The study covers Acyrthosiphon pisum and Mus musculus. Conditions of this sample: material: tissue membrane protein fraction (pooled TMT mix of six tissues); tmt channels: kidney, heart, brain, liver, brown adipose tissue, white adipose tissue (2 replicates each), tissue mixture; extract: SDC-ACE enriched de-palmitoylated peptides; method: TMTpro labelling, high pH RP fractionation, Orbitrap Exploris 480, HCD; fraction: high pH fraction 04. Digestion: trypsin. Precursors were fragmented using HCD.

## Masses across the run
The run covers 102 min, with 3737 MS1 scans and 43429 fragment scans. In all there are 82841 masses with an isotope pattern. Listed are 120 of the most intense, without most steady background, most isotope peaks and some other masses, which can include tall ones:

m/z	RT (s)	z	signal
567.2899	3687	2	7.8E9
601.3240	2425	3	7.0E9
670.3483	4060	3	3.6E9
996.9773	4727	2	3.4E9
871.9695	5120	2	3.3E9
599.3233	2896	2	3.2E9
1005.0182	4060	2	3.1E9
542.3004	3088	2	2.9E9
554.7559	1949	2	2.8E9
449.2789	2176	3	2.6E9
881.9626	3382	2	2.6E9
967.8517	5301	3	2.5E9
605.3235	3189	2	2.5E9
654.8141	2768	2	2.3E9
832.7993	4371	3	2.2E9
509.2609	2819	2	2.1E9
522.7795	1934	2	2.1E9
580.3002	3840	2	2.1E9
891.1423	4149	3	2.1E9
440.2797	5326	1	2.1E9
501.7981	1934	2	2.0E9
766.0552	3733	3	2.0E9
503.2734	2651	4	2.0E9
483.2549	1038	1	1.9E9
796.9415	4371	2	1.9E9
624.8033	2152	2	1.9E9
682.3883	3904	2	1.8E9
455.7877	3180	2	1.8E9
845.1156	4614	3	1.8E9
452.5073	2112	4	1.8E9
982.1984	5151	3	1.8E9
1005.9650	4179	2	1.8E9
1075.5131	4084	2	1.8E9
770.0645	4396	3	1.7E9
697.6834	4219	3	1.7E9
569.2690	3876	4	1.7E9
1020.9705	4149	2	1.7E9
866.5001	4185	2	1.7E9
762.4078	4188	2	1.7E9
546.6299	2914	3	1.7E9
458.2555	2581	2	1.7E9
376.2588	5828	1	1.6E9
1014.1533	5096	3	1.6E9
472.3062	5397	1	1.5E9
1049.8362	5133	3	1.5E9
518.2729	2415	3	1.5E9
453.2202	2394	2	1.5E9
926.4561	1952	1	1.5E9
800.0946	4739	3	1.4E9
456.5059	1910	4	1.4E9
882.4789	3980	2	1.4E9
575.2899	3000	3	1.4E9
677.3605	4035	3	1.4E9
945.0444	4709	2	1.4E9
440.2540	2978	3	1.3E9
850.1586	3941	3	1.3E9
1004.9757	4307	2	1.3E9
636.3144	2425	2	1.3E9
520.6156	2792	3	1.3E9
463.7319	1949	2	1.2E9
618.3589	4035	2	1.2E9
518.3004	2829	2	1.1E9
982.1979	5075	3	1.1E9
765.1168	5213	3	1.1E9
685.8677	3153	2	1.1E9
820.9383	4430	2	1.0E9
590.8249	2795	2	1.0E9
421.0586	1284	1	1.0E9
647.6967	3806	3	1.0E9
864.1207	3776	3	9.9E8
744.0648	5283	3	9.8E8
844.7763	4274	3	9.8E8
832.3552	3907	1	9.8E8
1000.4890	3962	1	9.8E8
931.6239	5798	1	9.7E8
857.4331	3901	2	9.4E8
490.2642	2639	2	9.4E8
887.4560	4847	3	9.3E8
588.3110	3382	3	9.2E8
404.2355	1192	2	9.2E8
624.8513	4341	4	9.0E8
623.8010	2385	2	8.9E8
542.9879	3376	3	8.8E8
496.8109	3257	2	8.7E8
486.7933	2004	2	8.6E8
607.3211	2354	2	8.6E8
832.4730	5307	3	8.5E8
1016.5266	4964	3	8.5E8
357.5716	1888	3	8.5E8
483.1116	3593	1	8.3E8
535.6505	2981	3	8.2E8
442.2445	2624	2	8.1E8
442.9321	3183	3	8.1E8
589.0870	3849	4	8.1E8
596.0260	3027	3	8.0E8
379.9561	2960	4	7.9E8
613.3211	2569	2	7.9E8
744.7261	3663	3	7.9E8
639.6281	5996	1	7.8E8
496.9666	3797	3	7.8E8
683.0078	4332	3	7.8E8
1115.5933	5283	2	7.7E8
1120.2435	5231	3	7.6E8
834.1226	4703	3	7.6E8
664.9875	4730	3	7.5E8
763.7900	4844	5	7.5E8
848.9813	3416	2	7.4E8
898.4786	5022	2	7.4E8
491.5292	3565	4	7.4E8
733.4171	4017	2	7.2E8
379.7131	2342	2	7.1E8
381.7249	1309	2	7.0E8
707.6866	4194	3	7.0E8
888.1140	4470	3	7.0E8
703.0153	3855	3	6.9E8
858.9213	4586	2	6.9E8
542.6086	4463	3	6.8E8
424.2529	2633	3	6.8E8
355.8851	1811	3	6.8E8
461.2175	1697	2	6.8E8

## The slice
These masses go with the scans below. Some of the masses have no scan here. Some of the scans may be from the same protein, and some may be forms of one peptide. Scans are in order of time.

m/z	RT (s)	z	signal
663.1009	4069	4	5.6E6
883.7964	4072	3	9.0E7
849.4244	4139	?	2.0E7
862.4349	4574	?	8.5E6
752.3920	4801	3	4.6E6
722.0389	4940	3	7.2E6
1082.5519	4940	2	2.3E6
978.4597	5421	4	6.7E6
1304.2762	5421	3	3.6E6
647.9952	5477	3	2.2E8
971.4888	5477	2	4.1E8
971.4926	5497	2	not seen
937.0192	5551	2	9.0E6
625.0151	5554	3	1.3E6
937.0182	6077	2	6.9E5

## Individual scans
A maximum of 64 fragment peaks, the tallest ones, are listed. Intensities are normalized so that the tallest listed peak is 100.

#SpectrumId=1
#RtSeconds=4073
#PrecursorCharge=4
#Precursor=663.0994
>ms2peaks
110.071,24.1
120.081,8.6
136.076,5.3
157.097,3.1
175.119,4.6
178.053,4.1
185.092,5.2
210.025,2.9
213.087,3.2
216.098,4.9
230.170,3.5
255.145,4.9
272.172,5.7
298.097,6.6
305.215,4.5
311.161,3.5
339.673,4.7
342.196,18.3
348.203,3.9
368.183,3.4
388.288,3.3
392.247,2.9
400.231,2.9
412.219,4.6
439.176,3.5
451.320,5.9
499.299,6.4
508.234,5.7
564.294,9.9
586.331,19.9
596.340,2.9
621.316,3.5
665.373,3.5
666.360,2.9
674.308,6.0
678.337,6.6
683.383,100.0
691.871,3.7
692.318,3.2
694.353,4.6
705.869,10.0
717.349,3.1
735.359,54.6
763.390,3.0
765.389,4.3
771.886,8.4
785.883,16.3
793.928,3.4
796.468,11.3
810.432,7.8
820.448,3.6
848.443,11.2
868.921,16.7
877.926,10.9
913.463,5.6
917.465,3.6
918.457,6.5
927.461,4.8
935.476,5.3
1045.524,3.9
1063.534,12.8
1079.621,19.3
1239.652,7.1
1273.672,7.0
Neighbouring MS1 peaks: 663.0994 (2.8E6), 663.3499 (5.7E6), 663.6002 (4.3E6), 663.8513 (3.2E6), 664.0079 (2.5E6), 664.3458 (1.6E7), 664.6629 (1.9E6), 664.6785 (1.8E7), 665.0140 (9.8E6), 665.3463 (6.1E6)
Assigned peaks:
175.119  y1
272.172  y2
400.231  y3
499.299  y4
586.331  y5
683.383  y6
342.196  y6++
796.468  y7
1079.621  y10
1239.652  y11
793.928  y14++
392.247  b1
564.294  b3
621.316  b4
678.337  b5
735.359  b6
848.443  b7
935.476  b8
1063.534  b9
1273.672  b11
705.869  b12++
785.883  b13++
877.926  b15++
927.461  b16++
255.145  y2-NH3
665.373  y6-H2O
666.360  y6-NH3
717.349  b6-H2O
917.465  b8-H2O
1045.524  b9-H2O
868.921  b15-H2O++
918.457  b16-H2O++
820.448  a7
157.097  internal PS-CO
185.092  internal PS
216.098  internal SQ
298.097  internal HC[Carbamidomethyl]
348.203  internal PLH
412.219  internal PSVQ
508.234  internal PLHC[Carbamidomethyl]
692.318  internal PLHC[Carbamidomethyl]PS
110.071  immonium H
305.215  cleaved tag
Plausible peptides: {"[TMTpro]-SGDGGGLSQPLHC[Carbamidomethyl]PSVLPSVQPR": "99%"}
From: Amine oxidase [copper-containing] 3 (Aoc3, O70423)

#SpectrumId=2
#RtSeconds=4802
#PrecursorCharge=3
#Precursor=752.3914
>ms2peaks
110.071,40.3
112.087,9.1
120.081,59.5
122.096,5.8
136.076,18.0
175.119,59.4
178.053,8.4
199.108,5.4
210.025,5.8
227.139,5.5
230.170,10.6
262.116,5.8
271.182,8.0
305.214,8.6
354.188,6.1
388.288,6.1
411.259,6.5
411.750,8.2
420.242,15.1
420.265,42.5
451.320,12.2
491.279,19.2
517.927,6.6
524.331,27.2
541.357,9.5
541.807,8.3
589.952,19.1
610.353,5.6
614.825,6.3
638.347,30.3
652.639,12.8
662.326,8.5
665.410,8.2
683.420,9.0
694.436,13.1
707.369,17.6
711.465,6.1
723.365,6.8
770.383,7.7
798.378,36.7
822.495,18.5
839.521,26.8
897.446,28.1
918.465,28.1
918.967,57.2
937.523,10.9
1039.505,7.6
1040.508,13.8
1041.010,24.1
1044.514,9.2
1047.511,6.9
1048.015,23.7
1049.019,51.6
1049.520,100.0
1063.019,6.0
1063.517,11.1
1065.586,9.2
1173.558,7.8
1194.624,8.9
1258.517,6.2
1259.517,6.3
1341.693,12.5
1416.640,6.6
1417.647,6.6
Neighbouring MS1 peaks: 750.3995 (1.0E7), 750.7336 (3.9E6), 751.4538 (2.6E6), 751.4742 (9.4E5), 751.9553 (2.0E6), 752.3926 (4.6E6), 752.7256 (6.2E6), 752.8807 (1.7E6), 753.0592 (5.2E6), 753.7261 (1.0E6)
Assigned peaks:
175.119  y1
541.357  y4
271.182  y4++
711.465  y6
839.521  y7
420.265  y7++
541.807  y9++
918.465  y15++
420.242  b1
491.279  b2
638.347  b3
798.378  b4
897.446  b5
1044.514  b6
1173.558  b7
1416.640  b9
524.331  y4-NH3
694.436  y6-NH3
822.495  y7-NH3
411.750  y7-NH3++
937.523  y8-NH3
1065.586  y9-NH3
1194.624  y10-NH3
1341.693  y11-NH3
610.353  a3
770.383  a4
112.087  immonium R-NH3
120.081  immonium F
305.214  cleaved tag
918.967  y15++ isotope
1417.647  b9 isotope
Plausible peptides: {"[TMTpro]-DAFC[Carbamidomethyl]VFEQN[Deamidated]QGLPLRR": "99%"}
From: Amine oxidase [copper-containing] 3 (Aoc3, O70423)

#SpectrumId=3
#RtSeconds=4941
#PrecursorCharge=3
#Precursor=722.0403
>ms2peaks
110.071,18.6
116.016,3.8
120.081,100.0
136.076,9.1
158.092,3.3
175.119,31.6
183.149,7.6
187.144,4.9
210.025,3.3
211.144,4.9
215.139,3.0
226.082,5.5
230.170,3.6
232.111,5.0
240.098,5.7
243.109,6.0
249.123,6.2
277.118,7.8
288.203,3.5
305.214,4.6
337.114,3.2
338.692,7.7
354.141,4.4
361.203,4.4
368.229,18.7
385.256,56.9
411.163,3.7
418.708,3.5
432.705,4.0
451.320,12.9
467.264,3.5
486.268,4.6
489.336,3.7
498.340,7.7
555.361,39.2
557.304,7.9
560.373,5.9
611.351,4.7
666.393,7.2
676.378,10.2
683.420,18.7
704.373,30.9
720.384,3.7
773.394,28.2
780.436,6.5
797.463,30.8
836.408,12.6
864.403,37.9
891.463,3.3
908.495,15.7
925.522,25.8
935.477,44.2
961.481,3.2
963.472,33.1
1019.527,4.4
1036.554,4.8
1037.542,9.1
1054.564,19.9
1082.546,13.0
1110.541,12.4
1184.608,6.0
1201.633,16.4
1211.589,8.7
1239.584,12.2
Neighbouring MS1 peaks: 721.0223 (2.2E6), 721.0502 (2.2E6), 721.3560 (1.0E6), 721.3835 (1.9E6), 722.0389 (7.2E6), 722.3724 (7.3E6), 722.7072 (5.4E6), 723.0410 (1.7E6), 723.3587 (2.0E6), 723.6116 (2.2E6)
Assigned peaks:
175.119  y1
288.203  y2
385.256  y3
498.340  y4
555.361  y5
683.420  y6
797.463  y7
925.522  y8
1054.564  y9
1201.633  y10
215.139  b2
486.268  b4
557.304  b5
704.373  b6
864.403  b7
432.705  b7++
963.472  b8
1110.541  b9
1239.584  b10
158.092  y1-NH3
368.229  y3-NH3
666.393  y6-NH3
780.436  y7-NH3
908.495  y8-NH3
1036.554  y9-H2O
1037.542  y9-NH3
1184.608  y10-NH3
187.144  a2
676.378  a6
836.408  a7
935.477  a8
1211.589  a10
1082.546  precursor++
183.149  internal LP-CO
211.144  internal LP
243.109  internal QN
249.123  internal FE-CO
277.118  internal FE
120.081  immonium F
Plausible peptides: {"TLRDAFC[Carbamidomethyl]VFEQNQGLPLR": "99%"}
From: Amine oxidase [copper-containing] 3 (Aoc3, O70423)

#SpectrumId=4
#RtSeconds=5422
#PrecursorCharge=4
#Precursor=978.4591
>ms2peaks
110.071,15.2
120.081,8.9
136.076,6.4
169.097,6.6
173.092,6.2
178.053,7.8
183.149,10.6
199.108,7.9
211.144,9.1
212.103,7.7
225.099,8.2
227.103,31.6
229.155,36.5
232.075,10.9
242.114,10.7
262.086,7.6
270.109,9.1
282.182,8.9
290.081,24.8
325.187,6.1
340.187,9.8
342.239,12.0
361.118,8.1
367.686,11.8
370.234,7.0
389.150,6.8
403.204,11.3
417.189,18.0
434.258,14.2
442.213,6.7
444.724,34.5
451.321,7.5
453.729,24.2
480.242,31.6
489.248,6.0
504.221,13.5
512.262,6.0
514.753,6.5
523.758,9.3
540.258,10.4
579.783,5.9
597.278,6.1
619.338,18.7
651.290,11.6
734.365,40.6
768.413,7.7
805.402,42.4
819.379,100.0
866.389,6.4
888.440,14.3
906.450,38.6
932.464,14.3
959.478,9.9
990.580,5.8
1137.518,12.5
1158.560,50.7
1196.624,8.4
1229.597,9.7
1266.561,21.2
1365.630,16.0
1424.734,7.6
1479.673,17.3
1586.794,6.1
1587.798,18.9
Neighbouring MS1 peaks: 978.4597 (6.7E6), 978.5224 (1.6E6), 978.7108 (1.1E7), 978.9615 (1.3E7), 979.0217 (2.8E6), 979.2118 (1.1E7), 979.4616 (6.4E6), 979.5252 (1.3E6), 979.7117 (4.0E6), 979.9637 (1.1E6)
Assigned peaks:
417.189  y4
504.221  y5
651.290  y6
819.379  y8
932.464  y9
1158.560  y11
579.783  y11++
1229.597  y12
434.258  b1
619.338  b3
734.365  b4
805.402  b5
906.450  b6
1137.518  b8
1266.561  b9
1365.630  b10
1479.673  b11
888.440  b6-H2O
959.478  b7-H2O
169.097  internal AP
173.092  internal AT
183.149  internal PL-CO
199.108  internal PE-CO
211.144  internal PL
212.103  internal NP
225.099  internal SH
227.103  internal PE
232.075  internal AC[Carbamidomethyl]
262.086  internal TC[Carbamidomethyl]
282.182  internal PLA
290.081  internal C[Carbamidomethyl]E
325.187  internal NPL
340.187  internal PEI
361.118  internal AC[Carbamidomethyl]E
389.150  internal C[Carbamidomethyl]EV
442.213  internal PLAC[Carbamidomethyl]
540.258  internal PAFSH
597.278  internal PAFSHG
110.071  immonium H
120.081  immonium F
Plausible peptides: {"[TMTpro]-EGQDATAC[Carbamidomethyl]EVNPLAC[Carbamidomethyl]LSQTATC[Carbamidomethyl]APEIPAFSHGGF": "90%"}
From: Amine oxidase [copper-containing] 3 (Aoc3, O70423)

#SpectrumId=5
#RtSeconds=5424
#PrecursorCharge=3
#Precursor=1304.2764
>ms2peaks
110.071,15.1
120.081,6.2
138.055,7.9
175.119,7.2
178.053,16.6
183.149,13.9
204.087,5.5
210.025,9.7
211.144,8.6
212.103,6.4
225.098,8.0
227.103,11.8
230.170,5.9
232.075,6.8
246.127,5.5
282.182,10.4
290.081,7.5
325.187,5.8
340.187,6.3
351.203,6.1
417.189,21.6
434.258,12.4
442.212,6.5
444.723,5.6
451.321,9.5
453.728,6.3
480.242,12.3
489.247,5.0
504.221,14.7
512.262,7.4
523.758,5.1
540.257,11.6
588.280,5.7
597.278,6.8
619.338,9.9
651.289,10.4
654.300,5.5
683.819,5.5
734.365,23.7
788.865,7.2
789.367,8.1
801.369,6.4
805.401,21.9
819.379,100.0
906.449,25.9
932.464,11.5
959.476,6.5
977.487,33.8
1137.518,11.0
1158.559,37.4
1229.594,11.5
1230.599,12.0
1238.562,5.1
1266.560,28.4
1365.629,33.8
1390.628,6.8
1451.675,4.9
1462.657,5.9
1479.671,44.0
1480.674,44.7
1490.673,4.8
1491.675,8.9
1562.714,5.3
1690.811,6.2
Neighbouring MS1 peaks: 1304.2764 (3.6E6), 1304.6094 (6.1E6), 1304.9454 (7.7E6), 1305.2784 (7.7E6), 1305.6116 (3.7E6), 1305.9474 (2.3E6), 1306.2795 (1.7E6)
The same neutral mass as scan 4, in a different charge state and at about the same time. Shared peaks include scan 4's b11, y4, y5, y6, y8, y9, y11 and y12.
Assigned peaks:
417.189  y4
504.221  y5
651.289  y6
819.379  y8
932.464  y9
1158.559  y11
1229.594  y12
1490.673  y14
434.258  b1
619.338  b3
734.365  b4
805.401  b5
906.449  b6
977.487  b7
1137.518  b8
1266.560  b9
1365.629  b10
1479.671  b11
801.369  y8-H2O
959.476  b7-H2O
1462.657  b11-NH3
1238.562  a9
1451.675  a11
183.149  internal PL-CO
211.144  internal PL
212.103  internal NP
225.098  internal SH
227.103  internal PE
232.075  internal AC[Carbamidomethyl]
282.182  internal PLA
290.081  internal C[Carbamidomethyl]E
325.187  internal NPL
340.187  internal PEI
442.212  internal PLAC[Carbamidomethyl]
540.257  internal PAFSH
597.278  internal PAFSHG
110.071  immonium H
120.081  immonium F
1230.599  y12 isotope
1480.674  b11 isotope
Plausible peptides: {"[TMTpro]-EGQDATAC[Carbamidomethyl]EVNPLAC[Carbamidomethyl]LSQTATC[Carbamidomethyl]APEIPAFSHGGF": "99%"}
From: Amine oxidase [copper-containing] 3 (Aoc3, O70423)

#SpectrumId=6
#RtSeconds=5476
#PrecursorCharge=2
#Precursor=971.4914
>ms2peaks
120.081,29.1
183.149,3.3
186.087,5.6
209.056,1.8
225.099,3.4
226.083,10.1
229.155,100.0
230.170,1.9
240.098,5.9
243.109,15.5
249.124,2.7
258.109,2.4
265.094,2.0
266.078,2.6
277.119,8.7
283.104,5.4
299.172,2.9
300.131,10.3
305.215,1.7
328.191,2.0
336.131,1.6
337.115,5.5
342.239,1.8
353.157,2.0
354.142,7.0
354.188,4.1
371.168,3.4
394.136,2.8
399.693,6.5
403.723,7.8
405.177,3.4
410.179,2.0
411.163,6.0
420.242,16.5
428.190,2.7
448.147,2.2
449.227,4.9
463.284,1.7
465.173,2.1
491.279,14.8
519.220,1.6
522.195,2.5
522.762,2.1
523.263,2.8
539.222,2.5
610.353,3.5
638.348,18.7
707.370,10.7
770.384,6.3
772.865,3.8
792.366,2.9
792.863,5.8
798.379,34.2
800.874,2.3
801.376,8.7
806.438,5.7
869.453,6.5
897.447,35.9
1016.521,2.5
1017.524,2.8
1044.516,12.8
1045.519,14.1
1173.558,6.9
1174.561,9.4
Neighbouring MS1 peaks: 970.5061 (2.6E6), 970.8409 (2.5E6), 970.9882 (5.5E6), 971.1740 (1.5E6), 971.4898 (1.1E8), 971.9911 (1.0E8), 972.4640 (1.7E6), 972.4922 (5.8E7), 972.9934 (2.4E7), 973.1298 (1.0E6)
Compared with scan 2, the neutral mass is about 313.18 Da lighter. The peaks in common include that scan's b1, b2, b3, b4, b5, b6 and b7.
Assigned peaks:
229.155  y2
342.239  y3
420.242  b1
491.279  b2
638.348  b3
798.379  b4
897.447  b5
1044.516  b6
1173.558  b7
463.284  a2
610.353  a3
770.384  a4
869.453  a5
1016.521  a6
186.087  internal QG
240.098  internal EQ-H2O
243.109  internal QN
249.124  internal FE-CO
258.109  internal EQ
277.119  internal FE
299.172  internal QGL
300.131  internal NQG
371.168  internal QNQ
405.177  internal FEQ
428.190  internal QNQG
519.220  internal FEQN
120.081  immonium F
305.215  cleaved tag
1017.524  a6 isotope
1045.519  b6 isotope
1174.561  b7 isotope
Plausible peptides: {"[TMTpro]-DAFC[Carbamidomethyl]VFEQNQGLPL": "99%"}
From: Amine oxidase [copper-containing] 3 (Aoc3, O70423)

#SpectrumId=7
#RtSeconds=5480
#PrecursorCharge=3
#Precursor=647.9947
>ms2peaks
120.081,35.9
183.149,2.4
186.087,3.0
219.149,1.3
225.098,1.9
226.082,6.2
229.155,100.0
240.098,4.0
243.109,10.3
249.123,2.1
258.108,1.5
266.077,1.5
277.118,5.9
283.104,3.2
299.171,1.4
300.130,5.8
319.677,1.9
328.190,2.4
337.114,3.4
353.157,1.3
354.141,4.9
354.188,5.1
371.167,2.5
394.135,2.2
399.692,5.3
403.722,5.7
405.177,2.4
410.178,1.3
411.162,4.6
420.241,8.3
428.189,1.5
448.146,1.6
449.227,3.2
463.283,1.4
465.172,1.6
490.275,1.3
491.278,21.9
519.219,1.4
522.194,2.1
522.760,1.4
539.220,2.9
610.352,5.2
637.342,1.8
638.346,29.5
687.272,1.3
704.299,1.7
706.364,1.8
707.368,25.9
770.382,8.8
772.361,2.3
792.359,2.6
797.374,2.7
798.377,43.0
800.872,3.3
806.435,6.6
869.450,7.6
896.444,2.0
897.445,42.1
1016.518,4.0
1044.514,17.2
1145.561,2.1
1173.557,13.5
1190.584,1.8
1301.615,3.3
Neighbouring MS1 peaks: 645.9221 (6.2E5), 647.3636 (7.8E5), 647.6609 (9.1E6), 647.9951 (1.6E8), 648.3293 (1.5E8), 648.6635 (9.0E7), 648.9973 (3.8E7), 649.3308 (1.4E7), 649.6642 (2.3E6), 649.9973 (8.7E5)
The same neutral mass as scan 6, at another charge and at about the same time. Shared peaks include that scan's b1, b2, b3, b4, b5, b6, b7 and y2.
Assigned peaks:
229.155  y2
420.241  b1
491.278  b2
638.346  b3
798.377  b4
897.445  b5
1044.514  b6
1173.557  b7
1301.615  b8
463.283  a2
610.352  a3
770.382  a4
869.450  a5
1016.518  a6
1145.561  a7
186.087  internal QG
240.098  internal EQ-H2O
243.109  internal QN
249.123  internal FE-CO
258.108  internal EQ
277.118  internal FE
299.171  internal QGL
300.130  internal NQG
371.167  internal QNQ
405.177  internal FEQ
428.189  internal QNQG
519.219  internal FEQN
120.081  immonium F
Plausible peptides: {"[TMTpro]-DAFC[Carbamidomethyl]VFEQNQGLPL": "99%"}
From: Amine oxidase [copper-containing] 3 (Aoc3, O70423)

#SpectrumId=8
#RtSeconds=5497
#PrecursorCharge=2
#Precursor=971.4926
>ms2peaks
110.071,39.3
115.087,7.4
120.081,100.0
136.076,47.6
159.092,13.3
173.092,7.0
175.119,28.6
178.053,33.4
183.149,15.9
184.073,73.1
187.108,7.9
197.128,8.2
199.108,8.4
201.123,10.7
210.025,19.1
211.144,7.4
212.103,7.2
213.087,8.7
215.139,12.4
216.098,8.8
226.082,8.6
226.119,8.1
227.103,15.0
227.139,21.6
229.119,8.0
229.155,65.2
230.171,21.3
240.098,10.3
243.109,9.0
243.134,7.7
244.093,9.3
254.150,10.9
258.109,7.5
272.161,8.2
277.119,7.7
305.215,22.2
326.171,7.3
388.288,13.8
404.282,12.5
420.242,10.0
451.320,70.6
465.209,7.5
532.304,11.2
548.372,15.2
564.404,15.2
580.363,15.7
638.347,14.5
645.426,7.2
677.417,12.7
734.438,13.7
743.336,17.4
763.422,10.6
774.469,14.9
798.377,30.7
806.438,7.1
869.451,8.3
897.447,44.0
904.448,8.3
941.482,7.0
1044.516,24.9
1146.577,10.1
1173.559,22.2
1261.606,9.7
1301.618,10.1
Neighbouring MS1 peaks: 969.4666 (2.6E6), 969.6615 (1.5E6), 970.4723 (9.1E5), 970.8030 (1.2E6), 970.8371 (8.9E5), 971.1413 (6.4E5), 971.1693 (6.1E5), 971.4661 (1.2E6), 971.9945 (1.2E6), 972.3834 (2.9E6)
Same precursor as scan 6 and at about the same time. Shared peaks include scan 6's b1, b3, b4, b5, b6, b7 and y2.
Assigned peaks:
229.155  y2
420.242  b1
638.347  b3
798.377  b4
897.447  b5
1044.516  b6
1173.559  b7
1301.618  b8
211.144  y2-H2O
869.451  a5
120.081  immonium F
305.215  cleaved tag
Plausible peptides: {"[TMTpro]-DAFC[Carbamidomethyl]VFEQNQGLPL": "99%"}
From: Amine oxidase [copper-containing] 3 (Aoc3, O70423)

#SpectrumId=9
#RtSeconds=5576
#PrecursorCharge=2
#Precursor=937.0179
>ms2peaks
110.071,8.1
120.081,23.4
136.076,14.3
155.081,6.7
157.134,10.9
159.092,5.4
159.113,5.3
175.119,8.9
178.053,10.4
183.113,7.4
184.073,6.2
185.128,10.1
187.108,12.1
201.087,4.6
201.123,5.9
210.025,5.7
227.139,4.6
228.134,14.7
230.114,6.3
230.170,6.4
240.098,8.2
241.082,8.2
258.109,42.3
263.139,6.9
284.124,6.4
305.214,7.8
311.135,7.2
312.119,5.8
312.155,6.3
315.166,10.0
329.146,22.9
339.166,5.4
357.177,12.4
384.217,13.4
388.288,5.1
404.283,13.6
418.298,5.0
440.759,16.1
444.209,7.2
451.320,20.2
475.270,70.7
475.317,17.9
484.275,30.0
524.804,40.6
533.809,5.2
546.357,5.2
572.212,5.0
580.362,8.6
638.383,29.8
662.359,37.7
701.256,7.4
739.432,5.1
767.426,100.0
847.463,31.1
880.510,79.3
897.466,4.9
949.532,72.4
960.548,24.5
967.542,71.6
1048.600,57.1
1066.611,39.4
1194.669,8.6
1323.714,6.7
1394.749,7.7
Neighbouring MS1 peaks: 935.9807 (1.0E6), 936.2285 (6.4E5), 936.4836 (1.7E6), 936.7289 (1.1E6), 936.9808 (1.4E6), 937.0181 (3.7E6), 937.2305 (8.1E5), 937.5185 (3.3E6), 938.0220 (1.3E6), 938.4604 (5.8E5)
Assigned peaks:
404.283  b1
475.317  b2
638.383  b3
767.426  b4
880.510  b5
967.542  b6
1066.611  b7
1194.669  b8
1323.714  b9
1394.749  b10
949.532  b6-H2O
1048.600  b7-H2O
739.432  a4
157.134  internal AI-CO
159.113  internal SV-CO
183.113  internal IS-H2O
185.128  internal AI
187.108  internal SV
201.087  internal EA
201.123  internal IS
228.134  internal VQ
230.114  internal QE-CO
240.098  internal QE-H2O
258.109  internal QE
311.135  internal QEA-H2O
315.166  internal SVQ
329.146  internal QEA
339.166  internal VQE-H2O
357.177  internal VQE
444.209  internal SVQE
136.076  immonium Y
305.214  cleaved tag
Plausible peptides: {"[TMTpro]-VAYEISVQEAIALY": "99%"}
From: Amine oxidase [copper-containing] 3 (Aoc3, O70423)

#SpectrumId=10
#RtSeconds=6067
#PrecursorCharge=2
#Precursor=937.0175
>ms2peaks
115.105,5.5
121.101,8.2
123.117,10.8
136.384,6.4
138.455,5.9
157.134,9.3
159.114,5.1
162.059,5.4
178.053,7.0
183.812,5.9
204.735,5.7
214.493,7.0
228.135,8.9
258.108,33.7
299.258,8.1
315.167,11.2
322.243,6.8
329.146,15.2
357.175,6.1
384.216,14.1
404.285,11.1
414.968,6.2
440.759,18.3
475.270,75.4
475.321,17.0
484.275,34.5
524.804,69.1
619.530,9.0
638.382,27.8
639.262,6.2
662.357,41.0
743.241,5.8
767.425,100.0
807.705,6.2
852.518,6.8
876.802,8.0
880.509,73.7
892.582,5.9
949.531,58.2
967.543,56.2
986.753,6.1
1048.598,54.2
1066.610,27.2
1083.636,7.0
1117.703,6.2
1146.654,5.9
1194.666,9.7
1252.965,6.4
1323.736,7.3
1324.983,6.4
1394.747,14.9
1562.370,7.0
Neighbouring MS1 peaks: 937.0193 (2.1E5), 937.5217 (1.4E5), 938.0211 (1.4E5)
The same precursor as scan 9, but 8 min later. Recurring here: that scan's b2, b3, b4, b5, b6, b7, b8 and b10.
Assigned peaks:
404.285  b1
475.321  b2
638.382  b3
767.425  b4
880.509  b5
967.543  b6
1066.610  b7
1194.666  b8
1394.747  b10
949.531  b6-H2O
1048.598  b7-H2O
852.518  a5
228.135  internal VQ
258.108  internal QE
315.167  internal SVQ
329.146  internal QEA
357.175  internal VQE
Plausible peptides: {"[TMTpro]-VAYEISVQEAIALY": "99%"}
From: Amine oxidase [copper-containing] 3 (Aoc3, O70423)

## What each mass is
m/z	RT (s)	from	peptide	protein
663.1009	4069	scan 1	[TMTpro]-SGDGGGLSQPLHC[Carbamidomethyl]PSVLPSVQPR	Aoc3
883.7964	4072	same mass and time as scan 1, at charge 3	[TMTpro]-SGDGGGLSQPLHC[Carbamidomethyl]PSVLPSVQPR	Aoc3
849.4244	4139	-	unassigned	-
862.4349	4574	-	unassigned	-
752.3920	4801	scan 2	[TMTpro]-DAFC[Carbamidomethyl]VFEQN[Deamidated]QGLPLRR	Aoc3
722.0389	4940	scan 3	TLRDAFC[Carbamidomethyl]VFEQNQGLPLR	Aoc3
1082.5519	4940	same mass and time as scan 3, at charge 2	TLRDAFC[Carbamidomethyl]VFEQNQGLPLR	Aoc3
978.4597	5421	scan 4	[TMTpro]-EGQDATAC[Carbamidomethyl]EVNPLAC[Carbamidomethyl]LSQTATC[Carbamidomethyl]APEIPAFSHGGF	Aoc3
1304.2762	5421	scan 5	[TMTpro]-EGQDATAC[Carbamidomethyl]EVNPLAC[Carbamidomethyl]LSQTATC[Carbamidomethyl]APEIPAFSHGGF	Aoc3
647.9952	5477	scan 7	[TMTpro]-DAFC[Carbamidomethyl]VFEQNQGLPL	Aoc3
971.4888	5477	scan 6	[TMTpro]-DAFC[Carbamidomethyl]VFEQNQGLPL	Aoc3
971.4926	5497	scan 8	[TMTpro]-DAFC[Carbamidomethyl]VFEQNQGLPL	Aoc3
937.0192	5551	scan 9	[TMTpro]-VAYEISVQEAIALY	Aoc3
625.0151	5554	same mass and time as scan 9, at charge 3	[TMTpro]-VAYEISVQEAIALY	Aoc3
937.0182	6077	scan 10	[TMTpro]-VAYEISVQEAIALY	Aoc3

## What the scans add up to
- Scans 1, 2, 3, 4, 5, 6, 7, 8, 9 and 10: 6 peptides of Amine oxidase [copper-containing] 3 (Aoc3, O70423). These scans cover residues 29-51, 359-372, 424-442 and 727-760 of its 765 residues.